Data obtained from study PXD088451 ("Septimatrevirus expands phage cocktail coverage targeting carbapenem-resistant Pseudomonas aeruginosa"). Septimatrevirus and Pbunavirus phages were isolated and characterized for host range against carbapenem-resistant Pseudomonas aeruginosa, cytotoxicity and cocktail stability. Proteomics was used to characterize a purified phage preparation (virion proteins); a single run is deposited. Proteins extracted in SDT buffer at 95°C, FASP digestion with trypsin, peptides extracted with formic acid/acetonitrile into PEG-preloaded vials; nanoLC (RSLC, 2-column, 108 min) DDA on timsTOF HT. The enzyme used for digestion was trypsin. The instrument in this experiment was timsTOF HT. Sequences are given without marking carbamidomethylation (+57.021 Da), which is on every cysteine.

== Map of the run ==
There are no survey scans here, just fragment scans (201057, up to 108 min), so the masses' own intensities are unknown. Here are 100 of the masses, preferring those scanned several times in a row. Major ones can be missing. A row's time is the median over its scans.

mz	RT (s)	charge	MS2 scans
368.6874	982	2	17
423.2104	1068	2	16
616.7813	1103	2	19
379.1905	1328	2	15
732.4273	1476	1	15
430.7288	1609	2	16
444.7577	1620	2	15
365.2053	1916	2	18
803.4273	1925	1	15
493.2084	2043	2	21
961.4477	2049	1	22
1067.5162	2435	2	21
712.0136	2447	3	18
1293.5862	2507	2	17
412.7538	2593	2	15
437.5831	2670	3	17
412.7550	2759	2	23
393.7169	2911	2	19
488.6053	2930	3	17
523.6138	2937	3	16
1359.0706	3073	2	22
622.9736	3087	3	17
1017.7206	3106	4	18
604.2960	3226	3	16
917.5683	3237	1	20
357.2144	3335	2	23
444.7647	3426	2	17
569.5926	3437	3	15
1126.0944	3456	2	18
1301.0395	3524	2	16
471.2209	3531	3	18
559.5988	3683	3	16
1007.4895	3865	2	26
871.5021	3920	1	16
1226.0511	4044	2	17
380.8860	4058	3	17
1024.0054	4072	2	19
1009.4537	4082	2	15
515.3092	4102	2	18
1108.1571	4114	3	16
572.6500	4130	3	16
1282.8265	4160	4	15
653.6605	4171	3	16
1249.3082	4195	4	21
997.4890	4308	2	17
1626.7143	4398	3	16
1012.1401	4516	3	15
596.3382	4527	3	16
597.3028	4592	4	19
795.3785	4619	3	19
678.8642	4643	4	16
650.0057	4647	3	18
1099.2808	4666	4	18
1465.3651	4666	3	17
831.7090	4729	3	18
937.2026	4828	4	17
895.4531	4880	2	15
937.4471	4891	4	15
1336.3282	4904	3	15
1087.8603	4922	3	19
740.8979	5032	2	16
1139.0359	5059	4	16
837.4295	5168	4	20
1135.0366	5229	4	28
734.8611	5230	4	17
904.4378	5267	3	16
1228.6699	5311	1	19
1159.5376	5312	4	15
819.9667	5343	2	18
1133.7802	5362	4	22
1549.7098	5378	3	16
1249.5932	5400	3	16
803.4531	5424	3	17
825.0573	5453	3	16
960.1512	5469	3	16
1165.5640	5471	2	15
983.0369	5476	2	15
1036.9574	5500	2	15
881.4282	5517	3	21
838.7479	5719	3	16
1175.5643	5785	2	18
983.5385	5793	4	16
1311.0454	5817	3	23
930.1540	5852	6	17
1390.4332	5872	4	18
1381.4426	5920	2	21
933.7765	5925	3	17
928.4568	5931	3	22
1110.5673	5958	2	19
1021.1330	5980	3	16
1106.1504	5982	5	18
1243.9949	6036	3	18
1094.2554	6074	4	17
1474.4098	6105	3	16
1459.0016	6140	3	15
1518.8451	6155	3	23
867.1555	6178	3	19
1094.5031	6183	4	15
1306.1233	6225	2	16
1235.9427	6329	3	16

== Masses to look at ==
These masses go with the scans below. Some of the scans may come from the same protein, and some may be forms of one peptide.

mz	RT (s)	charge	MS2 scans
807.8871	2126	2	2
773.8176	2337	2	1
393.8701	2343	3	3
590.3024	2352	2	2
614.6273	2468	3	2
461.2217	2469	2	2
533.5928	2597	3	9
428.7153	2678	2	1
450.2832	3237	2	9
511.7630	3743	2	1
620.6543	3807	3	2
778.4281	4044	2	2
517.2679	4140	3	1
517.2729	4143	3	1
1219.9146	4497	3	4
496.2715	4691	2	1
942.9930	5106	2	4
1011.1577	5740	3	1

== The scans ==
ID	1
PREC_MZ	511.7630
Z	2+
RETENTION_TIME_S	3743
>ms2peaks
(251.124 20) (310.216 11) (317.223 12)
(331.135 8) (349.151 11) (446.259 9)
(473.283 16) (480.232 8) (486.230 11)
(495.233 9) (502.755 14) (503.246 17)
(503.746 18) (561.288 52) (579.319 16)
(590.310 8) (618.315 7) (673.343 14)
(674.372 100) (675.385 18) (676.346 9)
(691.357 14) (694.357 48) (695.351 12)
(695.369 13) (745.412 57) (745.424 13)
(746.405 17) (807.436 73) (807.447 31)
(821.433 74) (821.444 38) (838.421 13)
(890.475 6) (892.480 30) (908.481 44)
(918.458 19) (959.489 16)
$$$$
Proposed peptide: NSFLDEIGK (confident)
What each peak is: 317.223 = y3, 446.259 = y4, 561.288 = y5, 674.372 = y6, 821.444 = y7, 908.481 = y8, 349.151 = b3, 890.475 = y8-H2O, 331.135 = b3-H2O, 502.755 = prec-H2O 2+, 503.246 = prec-NH3 2+, 503.746 = prec-NH3 2+ 13C

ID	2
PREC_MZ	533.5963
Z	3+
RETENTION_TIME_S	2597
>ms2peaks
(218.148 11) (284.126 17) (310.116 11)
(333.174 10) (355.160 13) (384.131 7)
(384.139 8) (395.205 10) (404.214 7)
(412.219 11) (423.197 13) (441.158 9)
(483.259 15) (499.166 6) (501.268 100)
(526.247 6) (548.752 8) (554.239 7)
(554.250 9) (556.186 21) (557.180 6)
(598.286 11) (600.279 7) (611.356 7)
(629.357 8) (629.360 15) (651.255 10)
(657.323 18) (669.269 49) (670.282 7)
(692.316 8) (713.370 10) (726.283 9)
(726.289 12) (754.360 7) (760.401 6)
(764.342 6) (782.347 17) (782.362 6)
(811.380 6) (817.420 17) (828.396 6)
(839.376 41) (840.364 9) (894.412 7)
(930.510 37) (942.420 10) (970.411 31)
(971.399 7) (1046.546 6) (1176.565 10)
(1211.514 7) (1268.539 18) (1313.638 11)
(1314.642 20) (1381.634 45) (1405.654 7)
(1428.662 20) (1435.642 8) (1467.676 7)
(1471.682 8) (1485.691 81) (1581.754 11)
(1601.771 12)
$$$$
Proposed peptide: IGDHMDIGMKPADAK (confident)
What each peak is: 218.148 = y2, 333.174 = y3, 404.214 = y4, 501.268 = y5, 629.360 = y6, 760.401 = y7, 817.420 = y8, 930.510 = y9, 1176.565 = y11, 1313.638 = y12, 657.323 = y12 2+, 1428.662 = y13, 1485.691 = y14, 423.197 = b4, 554.239 = b5, 669.269 = b6, 782.347 = b7, 839.376 = b8, 970.411 = b9, 598.286 = b11 2+, 1381.634 = b13, 483.259 = y5-H2O, 611.356 = y6-H2O, 1467.676 = y14-H2O, 651.255 = b6-H2O, 764.342 = b7-H2O, 1435.642 = b14-NH3, 395.205 = a4, 526.247 = a5, 754.360 = a7, 811.380 = a8, 942.420 = a9, 284.126 = internal PAD, 310.116 = internal GDH, 355.160 = internal PADA, 384.131 = internal DHM, 412.219 = internal KPAD, 441.158 = internal GDHM

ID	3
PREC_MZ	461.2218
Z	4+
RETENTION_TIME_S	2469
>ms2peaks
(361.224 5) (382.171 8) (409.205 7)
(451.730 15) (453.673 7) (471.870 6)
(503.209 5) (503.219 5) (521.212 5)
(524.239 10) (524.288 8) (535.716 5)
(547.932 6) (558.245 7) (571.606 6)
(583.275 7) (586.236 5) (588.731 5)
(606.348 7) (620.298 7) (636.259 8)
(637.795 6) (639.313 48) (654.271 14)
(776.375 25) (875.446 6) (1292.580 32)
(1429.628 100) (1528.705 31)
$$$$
Proposed peptide: EAIVHCEQVHDYVSR (confident)
What each peak is: 361.224 = y3, 524.288 = y4, 639.313 = y5, 776.375 = y6, 875.446 = y7, 1292.580 = y10, 1429.628 = y11, 1528.705 = y12, 547.932 = y13 3+, 571.606 = y14 3+, 637.795 = y10-H2O 2+

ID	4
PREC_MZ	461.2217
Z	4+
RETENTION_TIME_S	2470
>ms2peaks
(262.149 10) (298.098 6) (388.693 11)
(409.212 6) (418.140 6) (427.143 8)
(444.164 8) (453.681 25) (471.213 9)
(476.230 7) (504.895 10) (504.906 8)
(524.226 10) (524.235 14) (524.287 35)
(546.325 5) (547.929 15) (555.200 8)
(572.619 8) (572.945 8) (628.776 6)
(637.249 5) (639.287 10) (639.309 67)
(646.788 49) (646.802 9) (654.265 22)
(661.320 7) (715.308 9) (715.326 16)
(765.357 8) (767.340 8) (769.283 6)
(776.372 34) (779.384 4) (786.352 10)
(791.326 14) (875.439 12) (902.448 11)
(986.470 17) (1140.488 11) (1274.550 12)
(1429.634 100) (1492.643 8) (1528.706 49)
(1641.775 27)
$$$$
Same precursor as scan 3 and at about the same time. Recurring here: scan 3's y4, y5, y6, y7, y11, y12 and y13 3+.
Proposed peptide: EAIVHCEQVHDYVSR (confident)
What each peak is: 262.149 = y2, 524.287 = y4, 639.309 = y5, 776.372 = y6, 388.693 = y6 2+, 875.439 = y7, 646.788 = y10 2+, 1429.634 = y11, 715.326 = y11 2+, 1528.706 = y12, 1641.775 = y13, 547.929 = y13 3+, 986.470 = y8-NH3, 1274.550 = y10-H2O, 298.098 = internal HC, 418.140 = internal CEQ, 427.143 = internal HCE, 555.200 = internal HCEQ

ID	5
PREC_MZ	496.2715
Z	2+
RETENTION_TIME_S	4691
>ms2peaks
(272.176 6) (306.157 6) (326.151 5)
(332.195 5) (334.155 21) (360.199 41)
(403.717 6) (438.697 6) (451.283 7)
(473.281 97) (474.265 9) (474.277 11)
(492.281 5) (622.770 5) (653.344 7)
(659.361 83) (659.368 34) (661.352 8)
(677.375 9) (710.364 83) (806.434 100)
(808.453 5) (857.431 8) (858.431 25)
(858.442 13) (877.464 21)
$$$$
Proposed peptide: unassigned

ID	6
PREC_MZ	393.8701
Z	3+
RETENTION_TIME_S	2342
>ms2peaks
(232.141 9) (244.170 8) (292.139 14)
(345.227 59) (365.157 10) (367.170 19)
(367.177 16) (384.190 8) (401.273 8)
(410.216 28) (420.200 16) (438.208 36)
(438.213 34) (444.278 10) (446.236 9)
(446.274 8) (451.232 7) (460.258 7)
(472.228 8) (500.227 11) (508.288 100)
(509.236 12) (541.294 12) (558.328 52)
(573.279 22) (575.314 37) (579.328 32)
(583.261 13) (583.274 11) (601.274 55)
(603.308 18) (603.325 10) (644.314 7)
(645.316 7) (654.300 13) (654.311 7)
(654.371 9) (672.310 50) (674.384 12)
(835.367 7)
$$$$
Proposed peptide: TAHGAYAYLGR (confident)
What each peak is: 232.141 = y2, 345.227 = y3, 508.288 = y4, 579.328 = y5, 367.170 = b4, 438.208 = b5, 601.274 = b6, 672.310 = b7, 835.367 = b8, 292.139 = b3-H2O, 420.200 = b5-H2O, 583.261 = b6-H2O, 654.300 = b7-H2O, 410.216 = a5, 573.279 = a6, 644.314 = a7

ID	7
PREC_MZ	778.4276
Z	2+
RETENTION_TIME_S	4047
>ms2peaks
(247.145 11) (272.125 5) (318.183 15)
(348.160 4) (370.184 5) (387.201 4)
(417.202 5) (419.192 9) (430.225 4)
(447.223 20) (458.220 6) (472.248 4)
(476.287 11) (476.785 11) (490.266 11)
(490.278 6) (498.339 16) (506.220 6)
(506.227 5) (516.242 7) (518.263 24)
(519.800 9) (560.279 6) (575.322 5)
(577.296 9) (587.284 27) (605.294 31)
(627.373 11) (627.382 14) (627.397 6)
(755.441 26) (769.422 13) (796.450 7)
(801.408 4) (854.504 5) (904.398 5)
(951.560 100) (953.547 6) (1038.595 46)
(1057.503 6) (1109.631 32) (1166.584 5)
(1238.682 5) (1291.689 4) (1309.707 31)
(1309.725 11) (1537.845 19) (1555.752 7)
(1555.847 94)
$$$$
Proposed peptide: VFAEASPVQEPLLR (confident)
What each peak is: 498.339 = y4, 627.382 = y5, 755.441 = y6, 854.504 = y7, 951.560 = y8, 476.287 = y8 2+, 1038.595 = y9, 519.800 = y9 2+, 1109.631 = y10, 1238.682 = y11, 1309.707 = y12, 247.145 = b2, 318.183 = b3, 447.223 = b4, 518.263 = b5, 605.294 = b6, 801.408 = b8, 1291.689 = y12-H2O, 587.284 = b6-H2O, 490.266 = a5, 577.296 = a6, 769.422 = prec-H2O 2+, 1555.847 = prec, 272.125 = internal AEA, 419.192 = internal FAEA, 476.785 = y8 2+ 13C

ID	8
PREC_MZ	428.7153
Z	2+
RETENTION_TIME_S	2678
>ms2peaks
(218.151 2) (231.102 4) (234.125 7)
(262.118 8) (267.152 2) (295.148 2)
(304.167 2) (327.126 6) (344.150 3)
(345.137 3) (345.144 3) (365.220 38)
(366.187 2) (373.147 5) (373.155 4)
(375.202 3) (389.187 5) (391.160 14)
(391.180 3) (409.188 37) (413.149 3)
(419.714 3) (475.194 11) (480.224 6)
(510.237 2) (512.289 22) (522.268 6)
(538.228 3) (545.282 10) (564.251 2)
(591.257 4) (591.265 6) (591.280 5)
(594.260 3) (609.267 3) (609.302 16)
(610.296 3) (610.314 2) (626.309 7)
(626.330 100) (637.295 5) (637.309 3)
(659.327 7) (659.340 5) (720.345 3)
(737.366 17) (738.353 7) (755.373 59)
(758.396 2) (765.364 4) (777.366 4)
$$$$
Proposed peptide: TENFFAK (confident)
What each peak is: 218.151 = y2, 365.220 = y3, 512.289 = y4, 626.330 = y5, 755.373 = y6, 231.102 = b2, 345.144 = b3, 609.302 = y5-NH3, 737.366 = y6-H2O, 738.353 = y6-NH3, 327.126 = b3-H2O, 419.714 = prec-H2O 2+, 234.125 = internal NF-CO, 262.118 = internal NF, 373.155 = internal ENF-H2O, 391.160 = internal ENF, 409.188 = internal NFF, 480.224 = internal NFFA, 538.228 = internal ENFF

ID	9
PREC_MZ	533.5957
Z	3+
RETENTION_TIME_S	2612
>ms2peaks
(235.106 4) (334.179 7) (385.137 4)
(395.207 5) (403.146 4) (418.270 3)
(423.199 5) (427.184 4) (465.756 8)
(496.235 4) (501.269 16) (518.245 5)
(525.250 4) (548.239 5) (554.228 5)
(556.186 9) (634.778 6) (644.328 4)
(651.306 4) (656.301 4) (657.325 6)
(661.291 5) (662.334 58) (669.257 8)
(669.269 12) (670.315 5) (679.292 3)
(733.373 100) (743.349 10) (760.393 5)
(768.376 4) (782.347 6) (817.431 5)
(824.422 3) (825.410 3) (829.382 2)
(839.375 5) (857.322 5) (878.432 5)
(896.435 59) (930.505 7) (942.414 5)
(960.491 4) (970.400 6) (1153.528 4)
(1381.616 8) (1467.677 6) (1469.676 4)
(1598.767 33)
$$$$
The same precursor as scan 2 and at about the same time. Recurring here: scan 2's b8, b9, b13, y5, y7, y8, y9 and y12 2+.
Proposed peptide: IGDHMDIGMKPADAK (confident)
What each peak is: 501.269 = y5, 760.393 = y7, 817.431 = y8, 930.505 = y9, 465.756 = y9 2+, 657.325 = y12 2+, 743.349 = y14 2+, 423.199 = b4, 554.228 = b5, 669.269 = b6, 782.347 = b7, 839.375 = b8, 970.400 = b9, 1381.616 = b13, 1467.677 = y14-H2O, 942.414 = a9, 1598.767 = prec

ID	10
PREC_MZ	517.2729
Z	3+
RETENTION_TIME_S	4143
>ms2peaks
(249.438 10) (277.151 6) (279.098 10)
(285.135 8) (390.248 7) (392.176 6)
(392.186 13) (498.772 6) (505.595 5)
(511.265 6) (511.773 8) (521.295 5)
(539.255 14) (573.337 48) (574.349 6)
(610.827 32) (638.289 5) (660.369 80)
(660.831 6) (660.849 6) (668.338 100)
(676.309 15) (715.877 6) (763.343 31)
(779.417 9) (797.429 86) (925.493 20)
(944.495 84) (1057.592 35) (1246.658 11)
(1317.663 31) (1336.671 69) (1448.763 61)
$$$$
Proposed peptide: TLDYLFHSPSLTR (confident)
What each peak is: 573.337 = y5, 660.369 = y6, 797.429 = y7, 944.495 = y8, 1057.592 = y9, 610.827 = y10 2+, 668.338 = y11 2+, 1448.763 = y12, 779.417 = y7-H2O, 1317.663 = y11-H2O, 715.877 = y12-H2O 2+, 511.265 = prec-H2O 3+, 279.098 = internal DY, 285.135 = internal FH, 539.255 = internal DYLF

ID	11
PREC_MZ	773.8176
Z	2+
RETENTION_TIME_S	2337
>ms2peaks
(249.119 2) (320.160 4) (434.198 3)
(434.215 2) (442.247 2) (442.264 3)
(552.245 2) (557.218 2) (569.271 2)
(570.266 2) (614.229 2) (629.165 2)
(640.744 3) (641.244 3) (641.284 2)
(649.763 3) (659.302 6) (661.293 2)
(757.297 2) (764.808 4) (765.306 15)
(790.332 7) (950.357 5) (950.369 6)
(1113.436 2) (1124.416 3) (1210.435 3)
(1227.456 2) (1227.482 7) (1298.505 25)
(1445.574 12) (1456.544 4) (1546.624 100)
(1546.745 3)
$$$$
Proposed peptide: TFANYCMGCHSAK (confident)
What each peak is: 442.247 = y4, 659.302 = y6, 790.332 = y7, 950.369 = y8, 1113.436 = y9, 557.218 = y9 2+, 1227.482 = y10, 614.229 = y10 2+, 1298.505 = y11, 649.763 = y11 2+, 1445.574 = y12, 249.119 = b2, 320.160 = b3, 434.198 = b4, 757.297 = b6, 641.284 = y6-H2O, 1210.435 = y10-NH3, 640.744 = y11-H2O 2+, 641.244 = y11-NH3 2+, 764.808 = prec-H2O 2+, 765.306 = prec-NH3 2+, 1546.624 = prec

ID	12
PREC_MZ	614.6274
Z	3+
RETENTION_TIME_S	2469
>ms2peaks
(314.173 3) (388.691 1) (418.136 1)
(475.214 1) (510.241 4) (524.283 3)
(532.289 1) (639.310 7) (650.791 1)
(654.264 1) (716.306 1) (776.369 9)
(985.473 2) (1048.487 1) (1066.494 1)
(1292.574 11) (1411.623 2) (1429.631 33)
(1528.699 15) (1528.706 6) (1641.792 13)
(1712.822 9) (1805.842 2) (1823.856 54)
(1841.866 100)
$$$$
Same neutral mass as scan 3, in a different charge state and at about the same time. The peaks in common include scan 3's y4, y5, y6, y10, y11 and y12.
Proposed peptide: EAIVHCEQVHDYVSR (confident)
What each peak is: 524.283 = y4, 639.310 = y5, 776.369 = y6, 388.691 = y6 2+, 1292.574 = y10, 1429.631 = y11, 1528.699 = y12, 510.241 = y12 3+, 1641.792 = y13, 1712.822 = y14, 314.173 = b3, 1066.494 = b9, 1411.623 = y11-H2O, 532.289 = b5-H2O, 475.214 = b8-H2O 2+, 1048.487 = b9-H2O, 650.791 = b11-H2O 2+, 1841.866 = prec

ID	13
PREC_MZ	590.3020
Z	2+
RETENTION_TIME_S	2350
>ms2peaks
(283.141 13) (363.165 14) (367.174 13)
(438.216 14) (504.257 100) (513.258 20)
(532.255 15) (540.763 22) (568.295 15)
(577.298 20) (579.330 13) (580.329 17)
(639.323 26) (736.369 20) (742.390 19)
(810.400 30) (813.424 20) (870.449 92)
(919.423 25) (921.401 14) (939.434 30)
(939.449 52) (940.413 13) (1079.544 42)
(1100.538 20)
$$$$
Same neutral mass as scan 6, at another charge and at about the same time. Shared peaks include scan 6's b4, b5 and y5.
Proposed peptide: TAHGAYAYLGR (confident)
What each peak is: 579.330 = y5, 742.390 = y6, 813.424 = y7, 870.449 = y8, 504.257 = y9 2+, 367.174 = b4, 438.216 = b5, 363.165 = internal GAYA

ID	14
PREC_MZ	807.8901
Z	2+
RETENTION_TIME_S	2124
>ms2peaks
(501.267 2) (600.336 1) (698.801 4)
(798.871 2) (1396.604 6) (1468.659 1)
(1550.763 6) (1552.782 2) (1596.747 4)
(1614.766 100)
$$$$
Proposed peptide: IGDHM(ox)DIGMKPADAK (doubtful); or IGDHMDIGM(ox)KPADAK (doubtful)
Same sequence; the site is what is uncertain.
What each peak is (best match): 501.267 = y5, 1468.659 = b14, 798.871 = prec-H2O 2+, 1614.766 = prec

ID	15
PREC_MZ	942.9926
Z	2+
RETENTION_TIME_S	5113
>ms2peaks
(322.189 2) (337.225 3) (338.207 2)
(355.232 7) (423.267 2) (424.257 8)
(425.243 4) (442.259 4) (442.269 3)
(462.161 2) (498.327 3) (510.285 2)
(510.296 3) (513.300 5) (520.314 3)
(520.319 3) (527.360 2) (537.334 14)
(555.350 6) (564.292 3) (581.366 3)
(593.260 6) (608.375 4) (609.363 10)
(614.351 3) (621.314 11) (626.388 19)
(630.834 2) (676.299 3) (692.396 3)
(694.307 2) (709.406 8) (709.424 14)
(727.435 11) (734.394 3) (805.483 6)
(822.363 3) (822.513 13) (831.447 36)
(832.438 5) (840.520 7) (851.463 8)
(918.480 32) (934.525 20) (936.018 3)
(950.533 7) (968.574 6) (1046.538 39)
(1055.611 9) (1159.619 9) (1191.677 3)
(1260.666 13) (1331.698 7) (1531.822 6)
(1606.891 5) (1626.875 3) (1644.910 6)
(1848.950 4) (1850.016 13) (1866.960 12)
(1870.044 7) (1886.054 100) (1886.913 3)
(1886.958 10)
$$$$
Proposed peptide: YDGGSLTQLVNQVSLYK (fairly confident)
What each peak is: 423.267 = y3, 510.296 = y4, 609.363 = y5, 851.463 = y7, 950.533 = y8, 1191.677 = y10, 1606.891 = y15, 593.260 = b6, 694.307 = b7, 822.363 = b8, 462.161 = b5-H2O, 676.299 = b7-H2O
Apparently also in the isolation window: QIISLATIQSPLGNQFR (2+), giving 322.189 = y2, 355.232 = b3, 442.269 = b4, 555.350 = b5, 564.292 = y4, 621.314 = y5, 626.388 = b6, 727.435 = b7, 734.394 = y6, 831.447 = y7, 840.520 = b8, 918.480 = y8, 1046.538 = y9, 1055.611 = b10, 1260.666 = y11, 1531.822 = y14, 1644.910 = y15

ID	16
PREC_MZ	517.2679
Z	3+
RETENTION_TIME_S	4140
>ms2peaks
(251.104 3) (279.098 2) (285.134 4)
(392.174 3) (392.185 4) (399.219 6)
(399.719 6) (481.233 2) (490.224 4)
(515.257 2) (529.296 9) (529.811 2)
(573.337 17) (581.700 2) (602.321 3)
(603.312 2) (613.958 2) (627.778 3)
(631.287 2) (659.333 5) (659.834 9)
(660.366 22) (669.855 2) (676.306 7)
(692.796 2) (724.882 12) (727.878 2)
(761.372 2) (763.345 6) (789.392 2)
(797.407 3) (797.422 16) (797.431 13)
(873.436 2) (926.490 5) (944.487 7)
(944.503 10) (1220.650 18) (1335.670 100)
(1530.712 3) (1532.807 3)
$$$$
Same precursor as scan 10 and at about the same time. The peaks in common include that scan's y5, y6, y7 and y8.
Proposed peptide: TLDYLFHSPSLTR (fairly confident)
What each peak is: 573.337 = y5, 660.366 = y6, 797.422 = y7, 399.219 = y7 2+, 944.487 = y8, 529.296 = y9 2+, 1220.650 = y10, 1335.670 = y11, 724.882 = y12 2+, 926.490 = y8-H2O, 602.321 = y10-NH3 2+, 659.333 = y11-H2O 2+, 659.834 = y11-NH3 2+, 251.104 = internal DY-CO, 279.098 = internal DY, 285.134 = internal FH, 392.185 = internal LDY

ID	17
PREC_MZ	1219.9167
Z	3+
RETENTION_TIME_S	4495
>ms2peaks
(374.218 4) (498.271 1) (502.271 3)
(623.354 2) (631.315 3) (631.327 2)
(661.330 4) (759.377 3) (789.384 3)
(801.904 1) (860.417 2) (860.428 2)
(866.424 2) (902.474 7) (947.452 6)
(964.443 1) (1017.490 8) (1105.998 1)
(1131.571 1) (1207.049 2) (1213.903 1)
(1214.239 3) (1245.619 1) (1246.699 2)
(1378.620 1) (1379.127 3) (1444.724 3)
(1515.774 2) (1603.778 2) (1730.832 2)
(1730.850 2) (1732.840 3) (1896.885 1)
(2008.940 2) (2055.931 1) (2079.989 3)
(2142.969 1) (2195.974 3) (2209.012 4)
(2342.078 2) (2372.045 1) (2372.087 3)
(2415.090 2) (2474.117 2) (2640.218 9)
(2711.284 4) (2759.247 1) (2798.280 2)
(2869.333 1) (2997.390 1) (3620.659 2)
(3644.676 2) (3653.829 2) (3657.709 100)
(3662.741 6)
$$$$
Proposed peptide: AGQQLYQIDPATYEADYQSAQANLASTQEQAQR (confident)
What each peak is: 374.218 = y3, 502.271 = y4, 631.315 = y5, 759.377 = y6, 860.417 = y7, 947.452 = y8, 1131.571 = y10, 1245.619 = y11, 1444.724 = y13, 1515.774 = y14, 801.904 = y15 2+, 1730.850 = y16, 2008.940 = y18, 2079.989 = y19, 2209.012 = y20, 2372.087 = y21, 1378.620 = y25 2+, 2869.333 = y26, 2997.390 = y27, 498.271 = b5, 661.330 = b6, 789.384 = b7, 902.474 = b8, 1017.490 = b9, 2055.931 = b18, 2142.969 = b19, 2342.078 = b21, 2640.218 = b24, 2711.284 = b25, 2798.280 = b26, 2195.974 = b20-H2O, 1213.903 = prec-H2O 3+, 1214.239 = prec-NH3 3+, 3657.709 = prec, 1379.127 = y25 2+ 13C

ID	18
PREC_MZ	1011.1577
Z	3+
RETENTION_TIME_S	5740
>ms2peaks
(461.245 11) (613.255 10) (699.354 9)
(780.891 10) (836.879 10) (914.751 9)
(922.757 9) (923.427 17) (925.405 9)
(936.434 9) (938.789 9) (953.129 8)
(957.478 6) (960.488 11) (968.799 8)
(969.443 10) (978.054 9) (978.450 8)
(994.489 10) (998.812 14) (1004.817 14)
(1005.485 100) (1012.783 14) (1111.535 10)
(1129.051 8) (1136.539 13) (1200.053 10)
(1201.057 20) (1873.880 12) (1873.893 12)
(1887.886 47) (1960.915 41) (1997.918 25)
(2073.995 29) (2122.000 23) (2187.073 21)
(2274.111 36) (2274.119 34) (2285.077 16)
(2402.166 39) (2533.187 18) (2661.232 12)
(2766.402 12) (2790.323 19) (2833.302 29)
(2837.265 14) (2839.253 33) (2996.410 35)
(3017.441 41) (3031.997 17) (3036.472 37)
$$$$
Proposed peptide: QIEQMQSLISDAEERGEQALQDAWQK (fairly confident)
What each peak is: 461.245 = y3, 1873.880 = y16, 1960.915 = y17, 2073.995 = y18, 2187.073 = y19, 2274.111 = y20, 2402.166 = y21, 2533.187 = y22, 2661.232 = y23, 2790.323 = y24, 1129.051 = b20 2+, 1005.485 = prec-NH3 3+

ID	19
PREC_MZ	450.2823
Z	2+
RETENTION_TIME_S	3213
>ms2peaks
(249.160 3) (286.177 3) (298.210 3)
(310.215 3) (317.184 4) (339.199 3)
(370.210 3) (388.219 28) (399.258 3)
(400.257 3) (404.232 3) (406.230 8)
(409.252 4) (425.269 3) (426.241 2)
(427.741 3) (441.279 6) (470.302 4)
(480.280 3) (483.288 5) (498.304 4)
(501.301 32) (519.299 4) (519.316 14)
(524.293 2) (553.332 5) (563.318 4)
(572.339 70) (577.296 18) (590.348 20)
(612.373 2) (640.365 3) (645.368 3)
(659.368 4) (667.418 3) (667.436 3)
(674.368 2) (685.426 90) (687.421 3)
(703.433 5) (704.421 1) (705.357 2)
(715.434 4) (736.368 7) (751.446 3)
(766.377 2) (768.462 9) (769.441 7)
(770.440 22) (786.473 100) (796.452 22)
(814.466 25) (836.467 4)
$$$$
Proposed peptide: unknown

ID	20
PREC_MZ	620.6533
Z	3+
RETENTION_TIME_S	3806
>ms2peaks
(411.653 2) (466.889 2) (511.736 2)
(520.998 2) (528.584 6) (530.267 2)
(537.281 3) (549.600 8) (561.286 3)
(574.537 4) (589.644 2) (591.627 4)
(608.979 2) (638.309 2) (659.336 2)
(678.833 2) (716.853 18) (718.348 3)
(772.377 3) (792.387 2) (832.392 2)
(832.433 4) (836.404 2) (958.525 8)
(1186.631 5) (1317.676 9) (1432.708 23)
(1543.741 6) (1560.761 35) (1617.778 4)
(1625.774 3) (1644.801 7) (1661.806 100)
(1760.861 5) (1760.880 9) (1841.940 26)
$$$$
Proposed peptide: no peptide assigned

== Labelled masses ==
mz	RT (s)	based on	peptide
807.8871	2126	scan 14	IGDHM(ox)DIGMKPADAK (only a guess)
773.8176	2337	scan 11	TFANYCMGCHSAK
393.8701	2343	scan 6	TAHGAYAYLGR
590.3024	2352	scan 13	TAHGAYAYLGR
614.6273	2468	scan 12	EAIVHCEQVHDYVSR
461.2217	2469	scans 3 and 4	EAIVHCEQVHDYVSR
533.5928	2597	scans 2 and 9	IGDHMDIGMKPADAK
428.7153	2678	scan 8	TENFFAK
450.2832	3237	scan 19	not assigned
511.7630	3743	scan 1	NSFLDEIGK
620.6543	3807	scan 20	not assigned
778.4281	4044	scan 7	VFAEASPVQEPLLR
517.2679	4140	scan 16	TLDYLFHSPSLTR
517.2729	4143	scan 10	TLDYLFHSPSLTR
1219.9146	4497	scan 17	AGQQLYQIDPATYEADYQSAQANLASTQEQAQR
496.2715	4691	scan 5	not assigned
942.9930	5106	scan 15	YDGGSLTQLVNQVSLYK
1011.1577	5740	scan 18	QIEQMQSLISDAEERGEQALQDAWQK